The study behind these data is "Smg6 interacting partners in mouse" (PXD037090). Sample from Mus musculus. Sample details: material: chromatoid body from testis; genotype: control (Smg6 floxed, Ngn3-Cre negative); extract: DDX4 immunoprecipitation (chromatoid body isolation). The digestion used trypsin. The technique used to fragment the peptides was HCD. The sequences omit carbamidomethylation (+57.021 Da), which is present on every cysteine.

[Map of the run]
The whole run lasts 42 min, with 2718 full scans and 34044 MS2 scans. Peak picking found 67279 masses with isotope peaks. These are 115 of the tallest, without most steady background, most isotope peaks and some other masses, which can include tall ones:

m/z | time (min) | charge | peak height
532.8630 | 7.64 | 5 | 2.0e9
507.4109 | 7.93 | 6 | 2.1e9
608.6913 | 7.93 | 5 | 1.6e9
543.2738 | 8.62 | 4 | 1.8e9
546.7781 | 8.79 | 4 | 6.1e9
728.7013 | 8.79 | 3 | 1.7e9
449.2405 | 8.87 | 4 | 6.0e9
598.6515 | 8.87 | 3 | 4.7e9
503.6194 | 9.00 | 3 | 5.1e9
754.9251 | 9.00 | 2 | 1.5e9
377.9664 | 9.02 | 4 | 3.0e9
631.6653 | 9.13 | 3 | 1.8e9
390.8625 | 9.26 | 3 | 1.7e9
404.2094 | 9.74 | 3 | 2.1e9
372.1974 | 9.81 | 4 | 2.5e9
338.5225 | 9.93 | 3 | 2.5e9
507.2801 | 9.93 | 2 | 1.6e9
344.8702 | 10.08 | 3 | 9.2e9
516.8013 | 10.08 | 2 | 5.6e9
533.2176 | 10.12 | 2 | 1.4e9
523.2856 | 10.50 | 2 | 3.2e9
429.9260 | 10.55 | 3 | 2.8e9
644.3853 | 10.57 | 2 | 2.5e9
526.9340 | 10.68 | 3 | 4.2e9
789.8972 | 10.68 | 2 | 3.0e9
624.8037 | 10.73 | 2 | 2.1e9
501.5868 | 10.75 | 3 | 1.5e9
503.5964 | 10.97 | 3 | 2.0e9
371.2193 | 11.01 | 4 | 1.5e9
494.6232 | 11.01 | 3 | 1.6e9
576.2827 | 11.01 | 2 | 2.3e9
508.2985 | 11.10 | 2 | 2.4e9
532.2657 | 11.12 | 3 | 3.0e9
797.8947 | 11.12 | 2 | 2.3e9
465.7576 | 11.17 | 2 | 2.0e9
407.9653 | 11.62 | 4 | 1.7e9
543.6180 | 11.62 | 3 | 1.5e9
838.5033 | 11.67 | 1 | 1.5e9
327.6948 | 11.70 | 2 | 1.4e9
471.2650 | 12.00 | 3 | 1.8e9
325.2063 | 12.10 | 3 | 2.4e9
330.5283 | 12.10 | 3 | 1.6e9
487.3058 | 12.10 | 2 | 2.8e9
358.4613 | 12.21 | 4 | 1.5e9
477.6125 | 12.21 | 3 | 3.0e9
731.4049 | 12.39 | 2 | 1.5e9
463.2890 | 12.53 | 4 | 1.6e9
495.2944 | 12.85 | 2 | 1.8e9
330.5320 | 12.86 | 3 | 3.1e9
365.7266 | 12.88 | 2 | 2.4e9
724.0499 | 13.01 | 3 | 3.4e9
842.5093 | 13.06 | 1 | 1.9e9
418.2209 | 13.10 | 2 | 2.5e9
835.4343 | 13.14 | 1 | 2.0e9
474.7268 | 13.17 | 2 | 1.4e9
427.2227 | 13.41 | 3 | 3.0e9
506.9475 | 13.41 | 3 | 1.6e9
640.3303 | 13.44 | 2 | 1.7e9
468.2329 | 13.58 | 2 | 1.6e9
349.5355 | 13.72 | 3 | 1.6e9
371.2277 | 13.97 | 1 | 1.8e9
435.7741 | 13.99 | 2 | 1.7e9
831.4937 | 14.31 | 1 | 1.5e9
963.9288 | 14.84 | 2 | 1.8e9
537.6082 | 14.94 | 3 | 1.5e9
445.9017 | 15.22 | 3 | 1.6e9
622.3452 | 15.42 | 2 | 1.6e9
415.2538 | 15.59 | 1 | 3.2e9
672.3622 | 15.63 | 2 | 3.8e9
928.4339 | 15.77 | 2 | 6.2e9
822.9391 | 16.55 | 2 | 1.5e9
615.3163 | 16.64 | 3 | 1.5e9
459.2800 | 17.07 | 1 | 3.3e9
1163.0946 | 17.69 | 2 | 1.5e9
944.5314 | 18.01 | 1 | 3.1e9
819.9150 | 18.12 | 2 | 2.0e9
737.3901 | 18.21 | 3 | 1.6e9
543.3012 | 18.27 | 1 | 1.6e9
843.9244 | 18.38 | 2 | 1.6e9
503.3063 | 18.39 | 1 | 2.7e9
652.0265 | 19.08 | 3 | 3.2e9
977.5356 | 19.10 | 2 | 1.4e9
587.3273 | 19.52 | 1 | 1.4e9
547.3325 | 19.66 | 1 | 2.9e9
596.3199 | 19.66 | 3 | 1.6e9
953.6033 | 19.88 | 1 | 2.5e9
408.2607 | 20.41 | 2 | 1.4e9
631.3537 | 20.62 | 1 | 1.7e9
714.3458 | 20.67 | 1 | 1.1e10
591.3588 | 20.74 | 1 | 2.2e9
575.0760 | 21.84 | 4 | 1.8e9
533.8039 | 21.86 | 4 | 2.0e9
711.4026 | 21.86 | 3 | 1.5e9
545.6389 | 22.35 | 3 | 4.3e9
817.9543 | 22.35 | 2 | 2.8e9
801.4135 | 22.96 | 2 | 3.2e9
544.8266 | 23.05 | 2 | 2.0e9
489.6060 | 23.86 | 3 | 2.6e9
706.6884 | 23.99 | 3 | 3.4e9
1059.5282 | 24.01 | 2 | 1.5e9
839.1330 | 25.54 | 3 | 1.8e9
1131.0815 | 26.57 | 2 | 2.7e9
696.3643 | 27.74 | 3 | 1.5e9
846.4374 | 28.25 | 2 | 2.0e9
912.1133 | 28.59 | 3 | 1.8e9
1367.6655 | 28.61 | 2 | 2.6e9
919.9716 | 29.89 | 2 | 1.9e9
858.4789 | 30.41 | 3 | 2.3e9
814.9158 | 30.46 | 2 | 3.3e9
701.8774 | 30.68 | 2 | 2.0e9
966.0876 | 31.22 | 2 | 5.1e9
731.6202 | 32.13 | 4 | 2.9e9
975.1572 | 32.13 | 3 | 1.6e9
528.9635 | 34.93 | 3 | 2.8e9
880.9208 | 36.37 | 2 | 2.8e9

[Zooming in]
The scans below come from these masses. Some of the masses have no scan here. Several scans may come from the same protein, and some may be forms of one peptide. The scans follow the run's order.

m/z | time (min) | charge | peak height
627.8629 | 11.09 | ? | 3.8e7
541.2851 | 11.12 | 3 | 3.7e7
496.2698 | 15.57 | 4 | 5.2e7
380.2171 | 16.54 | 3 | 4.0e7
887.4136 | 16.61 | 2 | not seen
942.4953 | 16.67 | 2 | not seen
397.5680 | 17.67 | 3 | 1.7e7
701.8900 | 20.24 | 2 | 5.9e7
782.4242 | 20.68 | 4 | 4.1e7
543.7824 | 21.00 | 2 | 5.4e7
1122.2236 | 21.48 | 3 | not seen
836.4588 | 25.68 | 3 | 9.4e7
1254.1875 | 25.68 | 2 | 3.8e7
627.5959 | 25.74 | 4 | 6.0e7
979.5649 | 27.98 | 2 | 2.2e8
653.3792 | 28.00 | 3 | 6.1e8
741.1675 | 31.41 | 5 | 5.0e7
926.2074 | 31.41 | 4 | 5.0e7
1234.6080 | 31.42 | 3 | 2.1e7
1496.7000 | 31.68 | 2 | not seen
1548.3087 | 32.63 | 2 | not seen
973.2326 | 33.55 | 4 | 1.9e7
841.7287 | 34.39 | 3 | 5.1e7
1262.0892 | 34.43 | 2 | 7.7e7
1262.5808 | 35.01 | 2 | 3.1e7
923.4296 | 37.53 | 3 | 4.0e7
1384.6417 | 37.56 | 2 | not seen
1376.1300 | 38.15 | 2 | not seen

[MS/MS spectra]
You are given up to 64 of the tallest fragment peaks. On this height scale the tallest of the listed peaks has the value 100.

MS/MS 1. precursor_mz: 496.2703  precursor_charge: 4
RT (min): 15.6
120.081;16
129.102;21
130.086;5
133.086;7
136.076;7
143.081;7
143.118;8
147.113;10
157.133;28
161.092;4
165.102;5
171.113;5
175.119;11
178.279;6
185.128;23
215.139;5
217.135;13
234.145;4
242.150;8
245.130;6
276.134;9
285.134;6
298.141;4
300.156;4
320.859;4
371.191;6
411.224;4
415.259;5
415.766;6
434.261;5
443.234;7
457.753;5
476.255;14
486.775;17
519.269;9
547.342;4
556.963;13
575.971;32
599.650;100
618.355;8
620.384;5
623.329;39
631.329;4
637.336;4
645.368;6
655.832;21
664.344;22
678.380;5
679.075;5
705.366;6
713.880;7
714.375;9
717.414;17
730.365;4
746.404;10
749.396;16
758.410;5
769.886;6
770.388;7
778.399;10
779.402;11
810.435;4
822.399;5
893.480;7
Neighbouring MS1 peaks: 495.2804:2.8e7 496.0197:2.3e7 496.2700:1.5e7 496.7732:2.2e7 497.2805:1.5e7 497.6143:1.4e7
What each peak is: 175.119 y1 | 457.753 y7^2 | 664.344 y10^2 | 443.234 y10^3 | 713.880 y11^2 | 476.255 y11^3 | 778.399 y12^2 | 519.269 y12^3 | 556.963 y13^3 | 575.971 y14^3 | 599.650 y15^3 | 623.329 y16^3 | 185.128 b2 | 655.832 y10-17^2 | 705.366 y11-17^2 | 769.886 y12-17^2 | 157.133 a2 | 143.081 internal-AA | 143.118 internal-GL-28 | 171.113 internal-GL | 242.150 internal-AGL | 276.134 internal-FQ | 300.156 internal-GLE | 371.191 internal-AGLE | 120.081 immonium F | 714.375 y11^2 13C | 770.388 y12-17^2 13C
Proposed peptides:
  LAAGLEVPCRPPNRFQR picked at isotope +1 - high
Source protein: Heat shock factor protein 5 (Hsf5, Q5ND04)

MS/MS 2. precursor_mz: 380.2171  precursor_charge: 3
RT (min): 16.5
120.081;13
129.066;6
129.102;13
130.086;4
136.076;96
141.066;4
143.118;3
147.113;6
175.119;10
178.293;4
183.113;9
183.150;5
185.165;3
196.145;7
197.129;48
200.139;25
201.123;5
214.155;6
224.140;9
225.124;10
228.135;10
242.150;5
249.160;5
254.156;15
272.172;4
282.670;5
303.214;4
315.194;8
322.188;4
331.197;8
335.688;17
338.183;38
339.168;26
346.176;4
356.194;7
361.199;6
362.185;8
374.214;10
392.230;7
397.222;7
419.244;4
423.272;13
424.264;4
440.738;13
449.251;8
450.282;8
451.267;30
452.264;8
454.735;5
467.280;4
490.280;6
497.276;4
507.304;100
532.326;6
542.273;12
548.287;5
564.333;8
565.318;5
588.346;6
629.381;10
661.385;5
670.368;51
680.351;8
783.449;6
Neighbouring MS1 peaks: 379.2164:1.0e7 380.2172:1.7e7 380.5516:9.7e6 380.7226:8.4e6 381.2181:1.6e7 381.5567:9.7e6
What each peak is: 147.113 y1 | 303.214 y2 | 450.282 y3 | 507.304 y4 | 254.156 y4^2 | 670.368 y5 | 335.688 y5^2 | 783.449 y6 | 392.230 y6^2 | 449.251 y7^2 | 242.150 b2 | 356.194 b3 | 129.102 y1-18 | 130.086 y1-17 | 490.280 y4-17 | 440.738 y7-17^2 | 497.276 y8-17^2 | 224.140 b2-18 | 225.124 b2-17 | 338.183 b3-18 | 339.168 b3-17 | 451.267 b4-18 | 214.155 a2 | 374.214 precursor-18^3 | 200.139 internal-LN-28 | 228.135 internal-LN | 361.199 internal-GFR | 120.081 immonium F | 136.076 immonium Y
Proposed peptides:
  QLNLYGFRK - high
Source protein: Heat shock factor protein 5 (Hsf5, Q5ND04)

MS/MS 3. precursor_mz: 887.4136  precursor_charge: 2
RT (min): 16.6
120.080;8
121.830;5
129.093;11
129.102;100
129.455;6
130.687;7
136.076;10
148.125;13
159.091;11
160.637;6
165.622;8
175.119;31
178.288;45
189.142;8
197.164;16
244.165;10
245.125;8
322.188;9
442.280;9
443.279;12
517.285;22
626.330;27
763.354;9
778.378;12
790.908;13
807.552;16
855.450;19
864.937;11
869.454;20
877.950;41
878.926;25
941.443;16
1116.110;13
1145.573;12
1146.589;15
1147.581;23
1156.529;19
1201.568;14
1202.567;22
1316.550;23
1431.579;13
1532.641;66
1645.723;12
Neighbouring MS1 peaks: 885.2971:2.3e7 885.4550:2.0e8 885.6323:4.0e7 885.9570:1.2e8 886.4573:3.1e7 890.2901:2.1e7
What each peak is: 778.378 y6 | 941.443 y7 | 1156.529 y9 | 1316.550 y10 | 1431.579 y11 | 1532.641 y12 | 1645.723 y13 | 136.076 immonium Y
Proposed peptides:
  KITDCSQYLRTEME - high
Source protein: WD repeat-containing protein 19 (Wdr19, Q3UGF1)

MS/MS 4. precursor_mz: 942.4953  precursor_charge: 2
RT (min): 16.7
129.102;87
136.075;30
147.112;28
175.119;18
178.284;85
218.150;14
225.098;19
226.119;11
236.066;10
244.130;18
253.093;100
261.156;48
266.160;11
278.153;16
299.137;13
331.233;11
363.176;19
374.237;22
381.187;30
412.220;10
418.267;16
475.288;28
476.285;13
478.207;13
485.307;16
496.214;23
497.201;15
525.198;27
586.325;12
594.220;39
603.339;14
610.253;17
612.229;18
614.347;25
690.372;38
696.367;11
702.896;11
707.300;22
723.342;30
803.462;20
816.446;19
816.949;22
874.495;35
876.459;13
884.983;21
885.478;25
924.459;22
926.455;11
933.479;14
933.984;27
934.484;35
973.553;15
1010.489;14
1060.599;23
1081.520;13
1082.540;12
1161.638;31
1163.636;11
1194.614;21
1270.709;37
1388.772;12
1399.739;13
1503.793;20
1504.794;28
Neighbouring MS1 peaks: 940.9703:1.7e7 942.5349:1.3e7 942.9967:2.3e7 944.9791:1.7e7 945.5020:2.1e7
What each peak is: 147.112 y1 | 261.156 y2 | 374.237 y3 | 475.288 y4 | 603.339 y5 | 690.372 y6 | 803.462 y7 | 874.495 y8 | 973.553 y9 | 1060.599 y10 | 1161.638 y11 | 1388.772 y13 | 1503.793 y14 | 816.446 y15^2 | 884.983 y16^2 | 253.093 b2 | 381.187 b3 | 496.214 b4 | 610.253 b5 | 723.342 b6 | 1010.489 b9 | 1081.520 b10 | 1194.614 b11 | 129.102 y1-18 | 244.130 y2-17 | 586.325 y5-17 | 876.459 y16-17^2 | 363.176 b3-18 | 478.207 b4-18 | 225.098 a2 | 933.479 precursor-18^2 | 933.984 precursor-17^2 | 266.160 internal-HK | 816.949 y15^2 13C | 885.478 y16^2 13C | 934.484 precursor-17^2 13C | 1504.794 y14 13C
Proposed peptides:
  DHKDNLTSVALSQTLNK - high
Source protein: WD repeat-containing protein 19 (Wdr19, Q3UGF1)

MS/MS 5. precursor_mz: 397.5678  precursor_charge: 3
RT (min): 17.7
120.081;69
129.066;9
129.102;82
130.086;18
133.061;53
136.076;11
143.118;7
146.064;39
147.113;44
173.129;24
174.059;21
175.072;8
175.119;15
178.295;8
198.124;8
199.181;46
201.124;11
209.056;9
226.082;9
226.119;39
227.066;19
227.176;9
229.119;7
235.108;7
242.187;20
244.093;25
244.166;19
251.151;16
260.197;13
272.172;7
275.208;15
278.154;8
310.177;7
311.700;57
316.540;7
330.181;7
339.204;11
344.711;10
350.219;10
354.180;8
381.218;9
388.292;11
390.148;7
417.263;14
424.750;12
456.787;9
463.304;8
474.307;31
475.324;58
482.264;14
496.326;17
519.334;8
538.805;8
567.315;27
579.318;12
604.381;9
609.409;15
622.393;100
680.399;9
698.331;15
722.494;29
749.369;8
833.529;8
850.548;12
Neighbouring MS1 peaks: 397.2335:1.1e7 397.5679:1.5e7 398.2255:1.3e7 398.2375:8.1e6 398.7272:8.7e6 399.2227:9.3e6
What each peak is: 147.113 y1 | 260.197 y2 | 496.326 y4 | 609.409 y5 | 722.494 y6 | 850.548 y7 | 474.307 y8^2 | 316.540 y8^3 | 244.093 b2 | 129.102 y1-18 | 130.086 y1-17 | 242.187 y2-18 | 833.529 y7-17 | 417.263 y7-17^2 | 226.082 b2-18 | 227.066 b2-17 | 339.204 internal-PQL | 350.219 internal-LVH | 354.180 internal-QPQ | 463.304 internal-LLVH
Proposed peptides:
  DQPQLLVHLK - high
Source protein: Heat shock factor protein 5 (Hsf5, Q5ND04)

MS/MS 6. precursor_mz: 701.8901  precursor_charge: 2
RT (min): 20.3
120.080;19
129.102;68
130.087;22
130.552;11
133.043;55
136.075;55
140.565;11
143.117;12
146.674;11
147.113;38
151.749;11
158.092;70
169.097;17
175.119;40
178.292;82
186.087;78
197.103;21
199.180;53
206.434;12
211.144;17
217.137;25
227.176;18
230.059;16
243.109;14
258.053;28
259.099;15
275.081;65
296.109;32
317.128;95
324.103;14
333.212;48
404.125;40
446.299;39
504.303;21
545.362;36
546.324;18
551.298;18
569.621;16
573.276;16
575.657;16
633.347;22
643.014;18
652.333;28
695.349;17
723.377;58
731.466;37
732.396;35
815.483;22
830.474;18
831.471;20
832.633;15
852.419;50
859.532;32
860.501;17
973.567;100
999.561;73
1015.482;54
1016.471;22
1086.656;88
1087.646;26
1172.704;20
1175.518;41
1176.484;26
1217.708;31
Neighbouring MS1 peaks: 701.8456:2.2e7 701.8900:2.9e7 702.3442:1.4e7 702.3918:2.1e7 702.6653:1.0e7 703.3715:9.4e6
What each peak is: 147.113 y1 | 333.212 y3 | 446.299 y4 | 545.362 y5 | 731.466 y7 | 859.532 y8 | 973.567 y9 | 1086.656 y10 | 1217.708 y11 | 186.087 b2 | 317.128 b3 | 129.102 y1-18 | 130.087 y1-17 | 158.092 a2
Proposed peptides:
  NAMLNQSVVLSVK - high
Source protein: Tudor domain-containing protein 1 (Tdrd1, Q99MV1)
Likely also present: CNEPAVWSQLAK/2 at m/z 701.84, with 275.081 b2 | 404.125 b3 | 546.324 y5 | 831.471 y7 | 999.561 y9

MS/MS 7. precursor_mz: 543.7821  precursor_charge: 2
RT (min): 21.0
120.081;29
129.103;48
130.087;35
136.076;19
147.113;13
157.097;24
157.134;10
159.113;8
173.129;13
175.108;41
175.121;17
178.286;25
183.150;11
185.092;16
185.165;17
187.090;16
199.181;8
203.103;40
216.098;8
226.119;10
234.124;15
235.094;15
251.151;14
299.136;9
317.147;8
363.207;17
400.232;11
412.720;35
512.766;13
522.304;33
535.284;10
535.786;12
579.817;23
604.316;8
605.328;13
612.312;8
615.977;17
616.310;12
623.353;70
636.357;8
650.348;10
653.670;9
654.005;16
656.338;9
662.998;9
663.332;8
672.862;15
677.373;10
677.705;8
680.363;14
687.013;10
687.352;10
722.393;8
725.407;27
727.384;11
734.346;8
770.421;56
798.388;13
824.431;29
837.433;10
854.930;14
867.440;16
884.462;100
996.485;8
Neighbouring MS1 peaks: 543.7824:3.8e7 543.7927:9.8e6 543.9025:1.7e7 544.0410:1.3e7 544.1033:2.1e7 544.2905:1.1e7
What each peak is: 175.121 y1 | 522.304 y4 | 623.353 y5 | 770.421 y6 | 884.462 y7 | 203.103 b2 | 317.147 b3 | 867.440 y7-17 | 185.092 b2-18 | 299.136 b3-18 | 175.108 a2 | 120.081 immonium F
Proposed peptides:
  TTNFTSFIR - high
Source protein: Heat shock factor protein 5 (Hsf5, Q5ND04)

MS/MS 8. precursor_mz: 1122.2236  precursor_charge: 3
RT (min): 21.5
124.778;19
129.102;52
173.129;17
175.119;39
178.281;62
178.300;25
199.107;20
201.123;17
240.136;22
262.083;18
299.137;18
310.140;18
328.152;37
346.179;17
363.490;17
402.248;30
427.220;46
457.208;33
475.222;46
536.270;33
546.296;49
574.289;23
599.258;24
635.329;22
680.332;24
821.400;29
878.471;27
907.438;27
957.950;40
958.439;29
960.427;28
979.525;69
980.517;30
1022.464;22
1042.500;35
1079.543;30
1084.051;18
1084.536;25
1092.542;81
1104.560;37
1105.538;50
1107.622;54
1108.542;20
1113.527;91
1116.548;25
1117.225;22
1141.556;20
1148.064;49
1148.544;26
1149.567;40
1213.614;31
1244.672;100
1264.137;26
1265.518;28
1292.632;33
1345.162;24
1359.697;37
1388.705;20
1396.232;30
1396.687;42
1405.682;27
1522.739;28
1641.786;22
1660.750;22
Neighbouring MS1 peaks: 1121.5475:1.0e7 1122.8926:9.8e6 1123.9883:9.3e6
What each peak is: 536.270 y5 | 635.329 y6 | 1092.542 y10 | 1149.567 y11 | 1405.682 y13 | 1641.786 y15 | 821.400 y15^2 | 1345.162 y25^2 | 346.179 b3 | 475.222 b4 | 574.289 b5 | 129.102 y1-18 | 1148.064 y22-17^2 | 457.208 b4-18 | 546.296 a5 | 310.140 internal-PTE-18 | 328.152 internal-PTE | 427.220 internal-PTEV
Proposed peptides:
  FPTEVTYTLQPSATSVHVQQGPQTMVSSSQK picked at isotope +1 - fairly high
Source protein: Heat shock factor protein 5 (Hsf5, Q5ND04)

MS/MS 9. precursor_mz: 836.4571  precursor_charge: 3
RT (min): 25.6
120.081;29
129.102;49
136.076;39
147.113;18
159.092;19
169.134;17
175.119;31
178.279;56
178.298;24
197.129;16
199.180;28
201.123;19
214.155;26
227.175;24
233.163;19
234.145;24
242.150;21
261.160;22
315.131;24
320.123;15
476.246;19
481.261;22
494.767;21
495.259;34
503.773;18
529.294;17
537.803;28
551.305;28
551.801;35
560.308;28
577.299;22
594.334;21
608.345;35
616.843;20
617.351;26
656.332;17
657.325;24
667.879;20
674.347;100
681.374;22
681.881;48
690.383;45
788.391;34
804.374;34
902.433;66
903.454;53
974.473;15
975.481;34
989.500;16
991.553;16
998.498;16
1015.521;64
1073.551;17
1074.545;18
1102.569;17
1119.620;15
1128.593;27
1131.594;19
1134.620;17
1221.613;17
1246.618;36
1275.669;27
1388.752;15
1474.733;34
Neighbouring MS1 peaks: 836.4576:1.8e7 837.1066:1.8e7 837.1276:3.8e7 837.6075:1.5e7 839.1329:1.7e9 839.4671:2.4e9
What each peak is: 147.113 y1 | 234.145 y2 | 476.246 y4 | 577.299 y5 | 674.347 y6 | 788.391 y7 | 902.433 y8 | 1015.521 y9 | 1128.593 y10 | 1275.669 y11 | 1388.752 y12 | 242.150 b2 | 503.773 b8^2 | 1119.620 b9 | 560.308 b9^2 | 690.383 b11^2 | 129.102 y1-18 | 656.332 y6-18 | 657.325 y6-17 | 998.498 y9-17 | 989.500 b8-17 | 494.767 b8-18^2 | 495.259 b8-17^2 | 551.305 b9-18^2 | 551.801 b9-17^2 | 608.345 b10-17^2 | 681.881 b11-17^2 | 214.155 a2 | 199.180 internal-IL-28 | 227.175 internal-IL | 233.163 internal-LF-28 | 261.160 internal-LF | 120.081 immonium F
Proposed peptides:
  QIEKHEQILLFLLNNPTNQSK - high
Source protein: Tudor domain-containing protein 1 (Tdrd1, Q99MV1)

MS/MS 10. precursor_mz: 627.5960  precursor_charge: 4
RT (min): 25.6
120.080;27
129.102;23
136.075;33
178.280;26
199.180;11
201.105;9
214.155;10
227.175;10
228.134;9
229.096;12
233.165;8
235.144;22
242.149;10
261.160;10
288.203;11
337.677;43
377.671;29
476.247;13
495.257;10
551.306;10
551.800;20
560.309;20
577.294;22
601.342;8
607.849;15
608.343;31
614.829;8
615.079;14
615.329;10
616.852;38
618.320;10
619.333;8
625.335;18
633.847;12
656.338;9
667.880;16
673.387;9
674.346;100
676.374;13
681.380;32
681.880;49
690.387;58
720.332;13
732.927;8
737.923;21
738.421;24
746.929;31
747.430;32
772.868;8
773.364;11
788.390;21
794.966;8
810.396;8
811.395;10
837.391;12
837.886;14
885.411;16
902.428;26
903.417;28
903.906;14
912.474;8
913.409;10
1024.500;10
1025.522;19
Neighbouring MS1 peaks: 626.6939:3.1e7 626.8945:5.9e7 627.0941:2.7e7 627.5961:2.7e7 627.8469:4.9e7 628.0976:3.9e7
Same neutral mass as scan 9, at another charge and at about the same time. Recurring here: that scan's b2, b9^2, b11^2, y4, y5, y6, y7 and y8.
What each peak is: 476.247 y4 | 577.294 y5 | 674.346 y6 | 337.677 y6^2 | 788.390 y7 | 902.428 y8 | 242.149 b2 | 560.309 b9^2 | 616.852 b10^2 | 690.387 b11^2 | 746.929 b12^2 | 129.102 y1-18 | 656.338 y6-18 | 885.411 y8-17 | 495.257 b8-17^2 | 551.306 b9-18^2 | 551.800 b9-17^2 | 607.849 b10-18^2 | 608.343 b10-17^2 | 681.380 b11-18^2 | 681.880 b11-17^2 | 737.923 b12-18^2 | 738.421 b12-17^2 | 794.966 b13-17^2 | 214.155 a2 | 199.180 internal-IL-28 | 227.175 internal-IL | 228.134 internal-LN | 233.165 internal-LF-28 | 261.160 internal-LF | 120.080 immonium F | 747.430 b12^2 13C
Proposed peptides:
  QIEKHEQILLFLLNNPTNQSK - high
Source protein: Tudor domain-containing protein 1 (Tdrd1, Q99MV1)

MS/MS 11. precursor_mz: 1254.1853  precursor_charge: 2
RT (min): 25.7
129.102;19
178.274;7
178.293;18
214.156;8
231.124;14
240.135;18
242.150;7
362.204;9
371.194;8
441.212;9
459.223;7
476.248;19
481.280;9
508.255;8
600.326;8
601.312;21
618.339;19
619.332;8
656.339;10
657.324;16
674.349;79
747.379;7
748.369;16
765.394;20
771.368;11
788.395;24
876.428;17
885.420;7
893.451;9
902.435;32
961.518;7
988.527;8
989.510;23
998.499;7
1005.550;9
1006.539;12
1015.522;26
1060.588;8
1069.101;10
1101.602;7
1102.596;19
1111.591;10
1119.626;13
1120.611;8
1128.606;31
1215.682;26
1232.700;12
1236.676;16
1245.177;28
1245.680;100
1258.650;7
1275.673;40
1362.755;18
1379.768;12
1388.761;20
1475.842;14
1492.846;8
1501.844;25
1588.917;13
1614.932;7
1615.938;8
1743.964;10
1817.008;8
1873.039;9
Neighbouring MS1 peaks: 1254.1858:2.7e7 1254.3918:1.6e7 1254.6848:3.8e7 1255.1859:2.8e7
The same neutral mass as scan 10, at another charge and at about the same time. Shared peaks include that scan's b2, y4, y6, y7 and y8.
What each peak is: 362.204 y3 | 476.248 y4 | 674.349 y6 | 788.395 y7 | 902.435 y8 | 1015.522 y9 | 1128.606 y10 | 1275.673 y11 | 1388.761 y12 | 1501.844 y13 | 1614.932 y14 | 1069.101 y18^2 | 242.150 b2 | 371.194 b3 | 765.394 b6 | 893.451 b7 | 1006.539 b8 | 1119.626 b9 | 1232.700 b10 | 1379.768 b11 | 1492.846 b12 | 129.102 y1-18 | 459.223 y4-17 | 656.339 y6-18 | 657.324 y6-17 | 771.368 y7-17 | 998.499 y9-17 | 1258.650 y11-17 | 1060.588 y18-17^2 | 481.280 b4-18 | 618.339 b5-18 | 747.379 b6-18 | 748.369 b6-17 | 876.428 b7-17 | 988.527 b8-18 | 989.510 b8-17 | 1101.602 b9-18 | 1102.596 b9-17 | 1215.682 b10-17 | 1362.755 b11-17 | 1475.842 b12-17 | 1588.917 b13-17 | 1817.008 b15-17 | 214.156 a2 | 1245.177 precursor-18^2 | 1245.680 precursor-17^2 | 441.212 internal-PTNQ | 508.255 internal-HEQI | 1615.938 y14 13C
Proposed peptides:
  QIEKHEQILLFLLNNPTNQSK - high
Source protein: Tudor domain-containing protein 1 (Tdrd1, Q99MV1)

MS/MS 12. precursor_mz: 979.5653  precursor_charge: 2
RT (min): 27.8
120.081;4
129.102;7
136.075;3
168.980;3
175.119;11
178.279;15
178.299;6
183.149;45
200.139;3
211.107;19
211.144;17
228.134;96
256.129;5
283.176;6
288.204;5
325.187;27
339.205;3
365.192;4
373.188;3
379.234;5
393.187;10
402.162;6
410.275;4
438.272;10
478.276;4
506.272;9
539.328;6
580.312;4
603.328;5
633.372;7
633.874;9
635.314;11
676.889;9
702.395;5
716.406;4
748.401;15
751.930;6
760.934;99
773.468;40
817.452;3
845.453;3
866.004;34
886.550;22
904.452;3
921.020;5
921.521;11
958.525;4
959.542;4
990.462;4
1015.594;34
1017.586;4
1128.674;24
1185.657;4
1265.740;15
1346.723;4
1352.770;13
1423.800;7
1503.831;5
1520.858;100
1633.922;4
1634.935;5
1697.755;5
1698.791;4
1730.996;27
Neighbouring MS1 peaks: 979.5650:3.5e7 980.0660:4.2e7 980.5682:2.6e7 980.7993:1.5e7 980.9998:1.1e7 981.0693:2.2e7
What each peak is: 175.119 y1 | 288.204 y2 | 773.468 y6 | 886.550 y7 | 1015.594 y8 | 1128.674 y9 | 1265.740 y10 | 633.372 y10^2 | 1352.770 y11 | 676.889 y11^2 | 1423.800 y12 | 1520.858 y13 | 760.934 y13^2 | 1730.996 y15 | 866.004 y15^2 | 228.134 b2 | 325.187 b3 | 438.272 b4 | 1185.657 b11 | 1503.831 y13-17 | 751.930 y13-18^2 | 921.020 y16-18^2 | 921.521 y16-17^2 | 211.107 b2-17 | 200.139 a2 | 410.275 a4 | 183.149 internal-PI-28 | 211.144 internal-PI | 256.129 internal-PAS | 339.205 internal-QPI | 373.188 internal-PFQ | 379.234 internal-PIPA | 393.187 internal-PASH | 506.272 internal-PASHL | 603.328 internal-PIPASH | 635.314 internal-PASHLE | 120.081 immonium F | 633.874 y10^2 13C
Proposed peptides:
  VQPIPASHLELPFQIIR - high
Source protein: Tudor domain-containing protein 1 (Tdrd1, Q99MV1)

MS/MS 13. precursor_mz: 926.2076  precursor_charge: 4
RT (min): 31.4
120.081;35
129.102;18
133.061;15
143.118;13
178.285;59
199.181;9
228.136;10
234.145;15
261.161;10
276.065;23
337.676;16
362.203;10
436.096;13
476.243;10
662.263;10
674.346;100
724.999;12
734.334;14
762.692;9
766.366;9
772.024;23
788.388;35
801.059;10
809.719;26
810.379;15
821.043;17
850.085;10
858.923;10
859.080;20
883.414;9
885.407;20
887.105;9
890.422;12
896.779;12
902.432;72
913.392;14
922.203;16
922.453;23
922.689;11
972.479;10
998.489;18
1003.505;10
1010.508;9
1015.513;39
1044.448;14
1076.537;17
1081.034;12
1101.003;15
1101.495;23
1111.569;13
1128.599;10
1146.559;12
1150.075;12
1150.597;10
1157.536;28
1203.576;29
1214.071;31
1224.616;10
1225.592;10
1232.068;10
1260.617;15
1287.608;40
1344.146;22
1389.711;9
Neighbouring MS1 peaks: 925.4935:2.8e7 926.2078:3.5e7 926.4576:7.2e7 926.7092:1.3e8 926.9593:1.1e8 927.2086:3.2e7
Relative to scan 11, the neutral mass is about 1194.45 Da heavier. Shared peaks include scan 11's y3, y4, y6, y7, y8, y9 and y10.
What each peak is: 234.145 y2 | 362.203 y3 | 476.243 y4 | 674.346 y6 | 337.676 y6^2 | 788.388 y7 | 902.432 y8 | 1015.513 y9 | 1128.599 y10 | 276.065 b2 | 436.096 b3 | 662.263 b10^2 | 1044.448 b16^2 | 734.334 b17^3 | 1157.536 b18^2 | 772.024 b18^3 | 1214.071 b19^2 | 809.719 b19^3 | 1287.608 b20^2 | 1344.146 b21^2 | 129.102 y1-18 | 885.407 y8-17 | 998.489 y9-17 | 1111.569 y10-17 | 228.136 internal-LN | 261.161 internal-LF | 120.081 immonium F
Proposed peptides:
  DCCCTELQKQIEKHEQILLFLLNNPTNQSK - high
Source protein: Tudor domain-containing protein 1 (Tdrd1, Q99MV1)

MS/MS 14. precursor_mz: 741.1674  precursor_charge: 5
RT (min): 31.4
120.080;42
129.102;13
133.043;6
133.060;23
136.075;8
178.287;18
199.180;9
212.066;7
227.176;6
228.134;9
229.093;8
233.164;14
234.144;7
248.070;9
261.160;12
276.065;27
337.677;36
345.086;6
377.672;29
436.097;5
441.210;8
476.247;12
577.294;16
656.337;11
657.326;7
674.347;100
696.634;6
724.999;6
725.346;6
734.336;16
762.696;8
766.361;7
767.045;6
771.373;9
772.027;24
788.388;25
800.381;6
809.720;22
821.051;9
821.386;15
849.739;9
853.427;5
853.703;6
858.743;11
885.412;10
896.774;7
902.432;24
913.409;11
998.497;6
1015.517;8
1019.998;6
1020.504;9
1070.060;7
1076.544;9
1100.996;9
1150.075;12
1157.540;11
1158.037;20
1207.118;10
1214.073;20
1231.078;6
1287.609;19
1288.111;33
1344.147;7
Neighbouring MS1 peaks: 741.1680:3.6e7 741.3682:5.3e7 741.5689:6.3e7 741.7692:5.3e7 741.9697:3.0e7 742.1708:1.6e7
Same neutral mass as scan 13, at another charge and at about the same time. Shared peaks include scan 13's b21^2, y2, y4, y6, y6^2, y7, y8 and y9.
What each peak is: 234.144 y2 | 476.247 y4 | 577.294 y5 | 674.347 y6 | 337.677 y6^2 | 788.388 y7 | 902.432 y8 | 1015.517 y9 | 276.065 b2 | 436.097 b3 | 696.634 b16^3 | 1100.996 b17^2 | 734.336 b17^3 | 1157.540 b18^2 | 772.027 b18^3 | 1214.073 b19^2 | 809.720 b19^3 | 1287.609 b20^2 | 858.743 b20^3 | 1344.147 b21^2 | 129.102 y1-18 | 656.337 y6-18 | 657.326 y6-17 | 885.412 y8-17 | 998.497 y9-17 | 248.070 a2 | 199.180 internal-IL-28 | 227.176 internal-IL | 228.134 internal-LN | 229.093 internal-NN | 233.164 internal-LF-28 | 261.160 internal-LF | 441.210 internal-PTNQ | 120.080 immonium F | 133.043 immonium C(cam) | 1158.037 b18^2 13C | 1288.111 b20^2 13C
Proposed peptides:
  DCCCTELQKQIEKHEQILLFLLNNPTNQSK - fairly high
Source protein: Tudor domain-containing protein 1 (Tdrd1, Q99MV1)

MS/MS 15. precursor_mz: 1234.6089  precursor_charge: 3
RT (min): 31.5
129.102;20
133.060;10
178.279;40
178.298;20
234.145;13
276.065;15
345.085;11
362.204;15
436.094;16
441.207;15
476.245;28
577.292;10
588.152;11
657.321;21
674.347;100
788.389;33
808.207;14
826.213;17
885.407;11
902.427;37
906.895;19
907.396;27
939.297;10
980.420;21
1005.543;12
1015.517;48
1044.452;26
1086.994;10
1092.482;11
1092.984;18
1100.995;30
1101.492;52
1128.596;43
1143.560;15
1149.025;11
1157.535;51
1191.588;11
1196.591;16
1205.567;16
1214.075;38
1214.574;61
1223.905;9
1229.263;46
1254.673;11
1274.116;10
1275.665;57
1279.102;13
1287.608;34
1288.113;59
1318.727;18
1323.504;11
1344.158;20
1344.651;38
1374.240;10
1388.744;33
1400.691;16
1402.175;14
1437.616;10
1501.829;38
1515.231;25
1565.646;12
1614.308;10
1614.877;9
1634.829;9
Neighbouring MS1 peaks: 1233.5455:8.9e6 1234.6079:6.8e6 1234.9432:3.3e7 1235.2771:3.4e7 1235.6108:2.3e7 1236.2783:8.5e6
The same neutral mass as scan 13, in a different charge state and at about the same time. Recurring here: that scan's y2, y3, y4, y6, y7, y8, y9 and y10.
What each peak is: 234.145 y2 | 362.204 y3 | 476.245 y4 | 577.292 y5 | 674.347 y6 | 788.389 y7 | 902.427 y8 | 1015.517 y9 | 1128.596 y10 | 1275.665 y11 | 1388.744 y12 | 1501.829 y13 | 276.065 b2 | 436.094 b3 | 826.213 b6 | 939.297 b7 | 1323.504 b10 | 1565.646 b12 | 980.420 b15^2 | 1044.452 b16^2 | 1100.995 b17^2 | 1157.535 b18^2 | 1214.075 b19^2 | 1287.608 b20^2 | 1344.158 b21^2 | 1400.691 b22^2 | 129.102 y1-18 | 657.321 y6-17 | 885.407 y8-17 | 808.207 b6-18 | 906.895 b14-18^2 | 1092.482 b17-17^2 | 1149.025 b18-17^2 | 1205.567 b19-17^2 | 1279.102 b20-17^2 | 441.207 internal-PTNQ | 907.396 b14-18^2 13C | 1092.984 b17-17^2 13C | 1101.492 b17^2 13C | 1214.574 b19^2 13C | 1288.113 b20^2 13C | 1344.651 b21^2 13C
Proposed peptides:
  DCCCTELQKQIEKHEQILLFLLNNPTNQSK - high
Source protein: Tudor domain-containing protein 1 (Tdrd1, Q99MV1)

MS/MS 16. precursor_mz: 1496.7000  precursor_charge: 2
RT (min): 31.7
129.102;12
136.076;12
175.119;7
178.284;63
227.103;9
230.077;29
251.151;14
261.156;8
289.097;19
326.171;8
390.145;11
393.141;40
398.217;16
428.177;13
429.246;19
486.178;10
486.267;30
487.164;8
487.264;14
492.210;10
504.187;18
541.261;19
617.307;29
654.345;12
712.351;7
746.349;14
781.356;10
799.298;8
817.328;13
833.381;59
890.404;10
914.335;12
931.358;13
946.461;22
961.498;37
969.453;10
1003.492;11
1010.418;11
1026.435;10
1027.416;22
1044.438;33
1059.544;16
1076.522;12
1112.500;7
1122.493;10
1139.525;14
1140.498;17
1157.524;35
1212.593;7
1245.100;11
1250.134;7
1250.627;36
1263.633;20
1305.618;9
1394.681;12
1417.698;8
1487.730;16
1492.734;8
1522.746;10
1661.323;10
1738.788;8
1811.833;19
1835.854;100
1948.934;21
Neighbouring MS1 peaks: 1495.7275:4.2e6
What each peak is: 261.156 y2 | 429.246 y4 | 486.267 y5 | 617.307 y6 | 746.349 y7 | 833.381 y8 | 946.461 y9 | 1059.544 y10 | 1263.633 y12 | 1394.681 y13 | 1522.746 y14 | 1835.854 y17 | 1948.934 y18 | 1245.100 y23^2 | 289.097 b2 | 390.145 b3 | 504.187 b4 | 931.358 b8 | 1044.438 b9 | 1157.524 b10 | 129.102 y1-18 | 486.178 b4-18 | 487.164 b4-17 | 799.298 b7-18 | 914.335 b8-17 | 1026.435 b9-18 | 1027.416 b9-17 | 1139.525 b10-18 | 1140.498 b10-17 | 428.177 internal-NPSE | 541.261 internal-PSENI | 654.345 internal-PSENIL
Proposed peptides:
  CQTNPSENILPSEQMGFLISEMGPANK - high
Source protein: Heat shock factor protein 5 (Hsf5, Q5ND04)

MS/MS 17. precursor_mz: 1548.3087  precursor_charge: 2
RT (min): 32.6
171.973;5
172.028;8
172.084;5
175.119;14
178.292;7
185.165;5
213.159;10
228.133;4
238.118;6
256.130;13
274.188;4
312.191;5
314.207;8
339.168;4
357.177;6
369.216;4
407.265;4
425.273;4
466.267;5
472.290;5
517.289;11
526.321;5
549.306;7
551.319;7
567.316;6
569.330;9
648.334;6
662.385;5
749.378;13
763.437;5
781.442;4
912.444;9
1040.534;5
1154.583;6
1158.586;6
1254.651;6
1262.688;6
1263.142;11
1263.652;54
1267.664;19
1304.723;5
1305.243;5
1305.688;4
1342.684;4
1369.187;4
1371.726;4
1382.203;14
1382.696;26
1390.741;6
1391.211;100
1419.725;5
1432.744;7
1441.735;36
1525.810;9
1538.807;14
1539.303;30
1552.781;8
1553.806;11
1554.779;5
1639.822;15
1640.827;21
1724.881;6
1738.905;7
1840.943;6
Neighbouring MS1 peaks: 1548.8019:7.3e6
What each peak is: 175.119 y1 | 472.290 y4 | 1262.688 y11 | 1724.881 y15 | 526.321 b5 | 1371.726 b13 | 1254.651 b12-18 | 1539.303 precursor-18^2
Proposed peptides:
  AIVLETSESDVKVLYADYGNIETLPLSR - low
Source protein: Tudor domain-containing protein 1 (Tdrd1, Q99MV1), if the peptide is right

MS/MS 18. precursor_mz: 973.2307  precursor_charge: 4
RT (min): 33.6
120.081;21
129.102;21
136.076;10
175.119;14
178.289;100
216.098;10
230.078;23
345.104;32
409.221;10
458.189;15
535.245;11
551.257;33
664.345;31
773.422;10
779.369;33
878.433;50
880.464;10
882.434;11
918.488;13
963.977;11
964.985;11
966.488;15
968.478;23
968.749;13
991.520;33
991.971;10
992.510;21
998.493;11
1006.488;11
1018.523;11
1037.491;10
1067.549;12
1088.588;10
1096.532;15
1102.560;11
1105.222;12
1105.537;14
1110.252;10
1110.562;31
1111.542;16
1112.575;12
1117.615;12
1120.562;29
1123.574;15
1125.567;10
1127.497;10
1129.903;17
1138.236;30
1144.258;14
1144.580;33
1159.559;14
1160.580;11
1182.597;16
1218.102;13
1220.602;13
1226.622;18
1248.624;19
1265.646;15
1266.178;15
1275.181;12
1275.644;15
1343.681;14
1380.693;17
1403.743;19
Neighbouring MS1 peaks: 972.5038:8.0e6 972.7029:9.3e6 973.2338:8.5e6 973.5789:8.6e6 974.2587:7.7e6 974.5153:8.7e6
What each peak is: 175.119 y1 | 918.488 y8 | 1088.588 y10 | 1248.624 y11 | 1123.574 y20^2 | 991.971 b18^2 | 1265.646 y23-18^2 | 968.478 precursor-17^4
Proposed peptides:
  NVHAVSVEKCSENGMINIAENLVMCGLAENLTSKR picked at isotope +2 - low
Source protein: Tudor domain-containing protein 1 (Tdrd1, Q99MV1), if the peptide is right

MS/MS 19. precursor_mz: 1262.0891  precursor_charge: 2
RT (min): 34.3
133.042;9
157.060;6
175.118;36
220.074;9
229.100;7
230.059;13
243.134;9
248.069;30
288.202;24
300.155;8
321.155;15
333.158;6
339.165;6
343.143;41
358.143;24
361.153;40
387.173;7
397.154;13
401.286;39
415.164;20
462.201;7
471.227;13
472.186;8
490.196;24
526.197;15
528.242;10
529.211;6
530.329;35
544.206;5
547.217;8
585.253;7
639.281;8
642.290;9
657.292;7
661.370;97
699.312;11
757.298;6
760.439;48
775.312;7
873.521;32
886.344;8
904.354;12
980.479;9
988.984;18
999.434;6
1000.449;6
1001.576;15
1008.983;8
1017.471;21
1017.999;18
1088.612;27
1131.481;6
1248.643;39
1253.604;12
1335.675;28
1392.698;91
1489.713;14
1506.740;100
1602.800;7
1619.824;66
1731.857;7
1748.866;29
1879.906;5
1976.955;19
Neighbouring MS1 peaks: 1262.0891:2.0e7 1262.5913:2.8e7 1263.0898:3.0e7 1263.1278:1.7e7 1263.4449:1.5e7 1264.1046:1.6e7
What each peak is: 175.118 y1 | 288.202 y2 | 401.286 y3 | 530.329 y4 | 661.370 y5 | 760.439 y6 | 873.521 y7 | 1001.576 y8 | 1088.612 y9 | 1248.643 y10 | 1335.675 y11 | 1392.698 y12 | 1506.740 y13 | 1619.824 y14 | 1748.866 y15 | 1879.906 y16 | 1976.955 y17 | 988.984 y17^2 | 248.069 b2 | 361.153 b3 | 490.196 b4 | 547.217 b5 | 775.312 b7 | 904.354 b8 | 1131.481 b10 | 1489.713 y13-17 | 1602.800 y14-17 | 980.479 y17-17^2 | 1008.983 y18-17^2 | 230.059 b2-18 | 343.143 b3-18 | 472.186 b4-18 | 529.211 b5-18 | 757.298 b7-18 | 886.344 b8-18 | 999.434 b9-18 | 133.042 a1 | 220.074 a2 | 333.158 a3 | 462.201 a4 | 229.100 internal-PM | 243.134 internal-LE | 300.155 internal-LEG | 358.143 internal-PME | 415.164 internal-EGPM | 471.227 internal-PMEL | 642.290 internal-PMELNG
Proposed peptides:
  CSLEGPMELNGSCSQLVMELLR - high
Source protein: Tudor domain-containing protein 1 (Tdrd1, Q99MV1)

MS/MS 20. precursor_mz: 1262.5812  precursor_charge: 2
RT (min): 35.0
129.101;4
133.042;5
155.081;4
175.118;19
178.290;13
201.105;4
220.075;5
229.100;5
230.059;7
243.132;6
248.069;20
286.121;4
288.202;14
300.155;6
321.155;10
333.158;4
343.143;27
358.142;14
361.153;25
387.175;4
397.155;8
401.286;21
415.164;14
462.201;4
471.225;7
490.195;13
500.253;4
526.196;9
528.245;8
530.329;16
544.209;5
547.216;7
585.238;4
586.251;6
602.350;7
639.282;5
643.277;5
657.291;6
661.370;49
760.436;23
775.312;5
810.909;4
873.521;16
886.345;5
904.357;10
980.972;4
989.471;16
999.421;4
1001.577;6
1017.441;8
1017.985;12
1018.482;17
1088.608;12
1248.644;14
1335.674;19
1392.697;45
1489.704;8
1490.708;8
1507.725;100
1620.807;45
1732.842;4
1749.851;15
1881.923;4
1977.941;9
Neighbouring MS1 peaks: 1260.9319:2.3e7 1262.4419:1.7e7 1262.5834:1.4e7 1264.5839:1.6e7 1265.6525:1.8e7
Compared with scan 19, this peptide measures about 0.98 Da heavier. Shared peaks include that scan's y5, y6, y7, y8, y9, y10, y11 and y12. Moved by the same mass, divided by the ion's charge: scan 19's y13 to 1507.725, y14 to 1620.807, y15 to 1749.851, y17 to 1977.941, y17^2 to 989.471.
What each peak is: 175.118 y1 | 288.202 y2 | 401.286 y3 | 530.329 y4 | 661.370 y5 | 760.436 y6 | 873.521 y7 | 1001.577 y8 | 1088.608 y9 | 1248.644 y10 | 1335.674 y11 | 1392.697 y12 | 1507.725 y13 | 1620.807 y14 | 810.909 y14^2 | 1749.851 y15 | 1977.941 y17 | 989.471 y17^2 | 1017.985 y18^2 | 248.069 b2 | 361.153 b3 | 490.195 b4 | 547.216 b5 | 775.312 b7 | 904.357 b8 | 1017.441 b9 | 1489.704 y13-18 | 1490.708 y13-17 | 230.059 b2-18 | 343.143 b3-18 | 886.345 b8-18 | 999.421 b9-18 | 133.042 a1 | 220.075 a2 | 333.158 a3 | 462.201 a4 | 155.081 internal-GP | 201.105 internal-PM-28 | 229.100 internal-PM | 243.132 internal-LE | 286.121 internal-GPM | 300.155 internal-LEG | 358.142 internal-PME | 415.164 internal-EGPM | 471.225 internal-PMEL | 586.251 internal-PMELN[Deamidated] | 643.277 internal-PMELN[Deamidated]G | 1018.482 y18^2 13C
Proposed peptides:
  CSLEGPMELN[Deamidated]GSCSQLVMELLR - high
Source protein: Tudor domain-containing protein 1 (Tdrd1, Q99MV1)

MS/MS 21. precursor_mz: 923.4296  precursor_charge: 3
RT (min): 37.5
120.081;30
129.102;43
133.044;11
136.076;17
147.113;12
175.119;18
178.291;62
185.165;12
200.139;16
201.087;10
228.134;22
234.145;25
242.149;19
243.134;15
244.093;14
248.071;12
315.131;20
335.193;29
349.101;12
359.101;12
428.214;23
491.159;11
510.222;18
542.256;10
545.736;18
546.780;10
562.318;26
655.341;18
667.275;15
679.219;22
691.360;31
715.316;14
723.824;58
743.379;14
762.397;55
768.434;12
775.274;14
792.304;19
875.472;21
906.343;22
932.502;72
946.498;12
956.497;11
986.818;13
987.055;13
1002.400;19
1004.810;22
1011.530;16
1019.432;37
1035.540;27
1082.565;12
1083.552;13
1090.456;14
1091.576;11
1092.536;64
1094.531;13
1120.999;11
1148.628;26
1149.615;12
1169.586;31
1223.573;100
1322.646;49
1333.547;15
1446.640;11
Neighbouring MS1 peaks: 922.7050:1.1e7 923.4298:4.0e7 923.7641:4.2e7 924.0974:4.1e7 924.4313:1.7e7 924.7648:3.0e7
What each peak is: 147.113 y1 | 234.145 y2 | 335.193 y3 | 562.318 y5 | 691.360 y6 | 762.397 y7 | 875.472 y8 | 932.502 y9 | 1092.536 y10 | 546.780 y10^2 | 1223.573 y11 | 1322.646 y12 | 248.071 b2 | 491.159 b4 | 679.219 b6 | 792.304 b7 | 906.343 b8 | 1019.432 b9 | 1090.456 b10 | 1333.547 b12 | 1446.640 b13 | 129.102 y1-18 | 359.101 b3-18 | 775.274 b7-17 | 1002.400 b9-17 | 133.044 a1 | 200.139 internal-IN-28 | 201.087 internal-AE | 228.134 internal-IN | 242.149 internal-GLA | 244.093 internal-EN | 315.131 internal-AEN | 349.101 internal-MCG | 428.214 internal-NIAE
Proposed peptides:
  CSENGMINIAENLVMCGLAENLTSK - high
Source protein: Tudor domain-containing protein 1 (Tdrd1, Q99MV1)

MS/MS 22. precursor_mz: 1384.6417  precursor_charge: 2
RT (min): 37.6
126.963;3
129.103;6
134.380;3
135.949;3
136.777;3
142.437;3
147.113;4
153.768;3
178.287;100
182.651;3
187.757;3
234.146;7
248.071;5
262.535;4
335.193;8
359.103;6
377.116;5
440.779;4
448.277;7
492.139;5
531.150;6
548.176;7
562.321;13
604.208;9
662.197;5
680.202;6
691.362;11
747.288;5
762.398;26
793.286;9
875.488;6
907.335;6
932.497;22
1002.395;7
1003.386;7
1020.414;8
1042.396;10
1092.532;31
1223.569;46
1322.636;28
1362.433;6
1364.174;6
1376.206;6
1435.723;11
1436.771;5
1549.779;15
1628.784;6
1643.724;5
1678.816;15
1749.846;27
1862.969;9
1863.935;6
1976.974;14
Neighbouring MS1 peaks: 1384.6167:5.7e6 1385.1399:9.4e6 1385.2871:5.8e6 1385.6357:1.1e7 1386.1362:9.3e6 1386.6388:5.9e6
Same neutral mass as scan 21, in a different charge state and at about the same time. Recurring here: that scan's y5, y6, y7, y8, y9, y10, y11 and y12.
What each peak is: 147.113 y1 | 234.146 y2 | 335.193 y3 | 448.277 y4 | 562.321 y5 | 691.362 y6 | 762.398 y7 | 875.488 y8 | 932.497 y9 | 1092.532 y10 | 1223.569 y11 | 1322.636 y12 | 1435.723 y13 | 1549.779 y14 | 1678.816 y15 | 1749.846 y16 | 1862.969 y17 | 1976.974 y18 | 248.071 b2 | 377.116 b3 | 548.176 b5 | 129.103 y1-18 | 359.103 b3-18 | 531.150 b5-17 | 662.197 b6-17 | 1002.395 b9-17
Proposed peptides:
  CSENGMINIAENLVMCGLAENLTSK - high
Source protein: Tudor domain-containing protein 1 (Tdrd1, Q99MV1)

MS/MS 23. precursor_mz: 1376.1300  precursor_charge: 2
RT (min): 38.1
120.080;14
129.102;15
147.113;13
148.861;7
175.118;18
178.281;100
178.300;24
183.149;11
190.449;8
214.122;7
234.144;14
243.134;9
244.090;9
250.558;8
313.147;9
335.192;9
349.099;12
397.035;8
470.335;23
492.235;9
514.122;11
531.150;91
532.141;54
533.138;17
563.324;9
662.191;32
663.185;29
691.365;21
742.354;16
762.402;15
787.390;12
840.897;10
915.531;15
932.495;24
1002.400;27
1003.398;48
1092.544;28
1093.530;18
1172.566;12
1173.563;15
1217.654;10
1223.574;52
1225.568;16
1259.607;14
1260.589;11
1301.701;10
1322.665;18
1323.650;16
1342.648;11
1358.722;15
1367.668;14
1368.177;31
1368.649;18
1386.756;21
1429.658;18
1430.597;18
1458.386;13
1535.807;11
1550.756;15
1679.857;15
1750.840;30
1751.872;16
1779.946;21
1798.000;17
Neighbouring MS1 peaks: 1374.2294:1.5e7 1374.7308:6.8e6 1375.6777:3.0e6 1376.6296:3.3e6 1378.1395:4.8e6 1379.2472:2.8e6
Relative to scan 21, the neutral mass is about 17.02 Da lighter. Shared peaks include that scan's y2, y3, y6, y7, y9, y10, y11 and y12. Shifted by that mass: that scan's b6 to 662.191, b9 to 1002.400.
What each peak is: 147.113 y1 | 234.144 y2 | 335.192 y3 | 691.365 y6 | 762.402 y7 | 932.495 y9 | 1092.544 y10 | 1223.574 y11 | 1322.665 y12 | 531.150 b5 | 662.191 b6 | 1002.400 b9 | 129.102 y1-18 | 514.122 b5-17 | 349.099 internal-MCG
Proposed peptides:
  CSEN[Ammonia-loss]GMINIAENLVMCGLAENLTSK - medium
Source protein: Tudor domain-containing protein 1 (Tdrd1, Q99MV1), if the peptide is right

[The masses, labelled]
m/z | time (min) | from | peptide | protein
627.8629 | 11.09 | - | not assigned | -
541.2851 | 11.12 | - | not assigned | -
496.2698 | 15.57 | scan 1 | LAAGLEVPCRPPNRFQR picked at isotope +1 | Hsf5
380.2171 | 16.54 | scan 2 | QLNLYGFRK | Hsf5
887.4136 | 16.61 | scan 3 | KITDCSQYLRTEME | Wdr19
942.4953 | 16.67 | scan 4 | DHKDNLTSVALSQTLNK | Wdr19
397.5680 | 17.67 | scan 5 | DQPQLLVHLK | Hsf5
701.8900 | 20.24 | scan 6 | NAMLNQSVVLSVK | Tdrd1
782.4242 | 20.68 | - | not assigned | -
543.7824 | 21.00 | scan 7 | TTNFTSFIR | Hsf5
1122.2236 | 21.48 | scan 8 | FPTEVTYTLQPSATSVHVQQGPQTMVSSSQK picked at isotope +1 | Hsf5
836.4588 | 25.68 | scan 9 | QIEKHEQILLFLLNNPTNQSK | Tdrd1
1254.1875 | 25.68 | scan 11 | QIEKHEQILLFLLNNPTNQSK | Tdrd1
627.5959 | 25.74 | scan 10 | QIEKHEQILLFLLNNPTNQSK | Tdrd1
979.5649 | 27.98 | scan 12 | VQPIPASHLELPFQIIR | Tdrd1
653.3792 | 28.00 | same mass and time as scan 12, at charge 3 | VQPIPASHLELPFQIIR | Tdrd1
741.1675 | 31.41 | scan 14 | DCCCTELQKQIEKHEQILLFLLNNPTNQSK | Tdrd1
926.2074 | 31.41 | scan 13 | DCCCTELQKQIEKHEQILLFLLNNPTNQSK | Tdrd1
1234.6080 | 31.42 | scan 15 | DCCCTELQKQIEKHEQILLFLLNNPTNQSK | Tdrd1
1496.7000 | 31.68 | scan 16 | CQTNPSENILPSEQMGFLISEMGPANK | Hsf5
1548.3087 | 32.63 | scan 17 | AIVLETSESDVKVLYADYGNIETLPLSR (uncertain) | Tdrd1, if the peptide is right
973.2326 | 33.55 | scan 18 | NVHAVSVEKCSENGMINIAENLVMCGLAENLTSKR picked at isotope +2 (uncertain) | Tdrd1, if the peptide is right
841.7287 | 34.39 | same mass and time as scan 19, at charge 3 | CSLEGPMELNGSCSQLVMELLR | Tdrd1
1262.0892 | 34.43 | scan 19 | CSLEGPMELNGSCSQLVMELLR | Tdrd1
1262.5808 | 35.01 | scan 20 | CSLEGPMELN[Deamidated]GSCSQLVMELLR | Tdrd1
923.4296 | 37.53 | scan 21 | CSENGMINIAENLVMCGLAENLTSK | Tdrd1
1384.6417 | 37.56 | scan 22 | CSENGMINIAENLVMCGLAENLTSK | Tdrd1
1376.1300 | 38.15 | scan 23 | CSEN[Ammonia-loss]GMINIAENLVMCGLAENLTSK (uncertain) | Tdrd1, if the peptide is right

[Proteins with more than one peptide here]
- Scans 1, 2, 5, 7, 8 and 16: 6 peptides of Heat shock factor protein 5 (Hsf5, Q5ND04). These scans cover residues 88-105, 142-151, 161-177, 289-319 and 550-576 of its 624 residues.
- Scans 3 and 4: 2 peptides of WD repeat-containing protein 19 (Wdr19, Q3UGF1). These scans cover residues 273-289 and 1328-1341 of its 1341 residues.
- Scans 6, 9, 10, 11, 12, 13, 14, 15, 19, 20, 21 and 22: 6 peptides of Tudor domain-containing protein 1 (Tdrd1, Q99MV1). These scans cover residues 1030-1081, 1095-1119 and 1133-1162 of its 1172 residues. Scans 17, 18 and 23 may belong here too.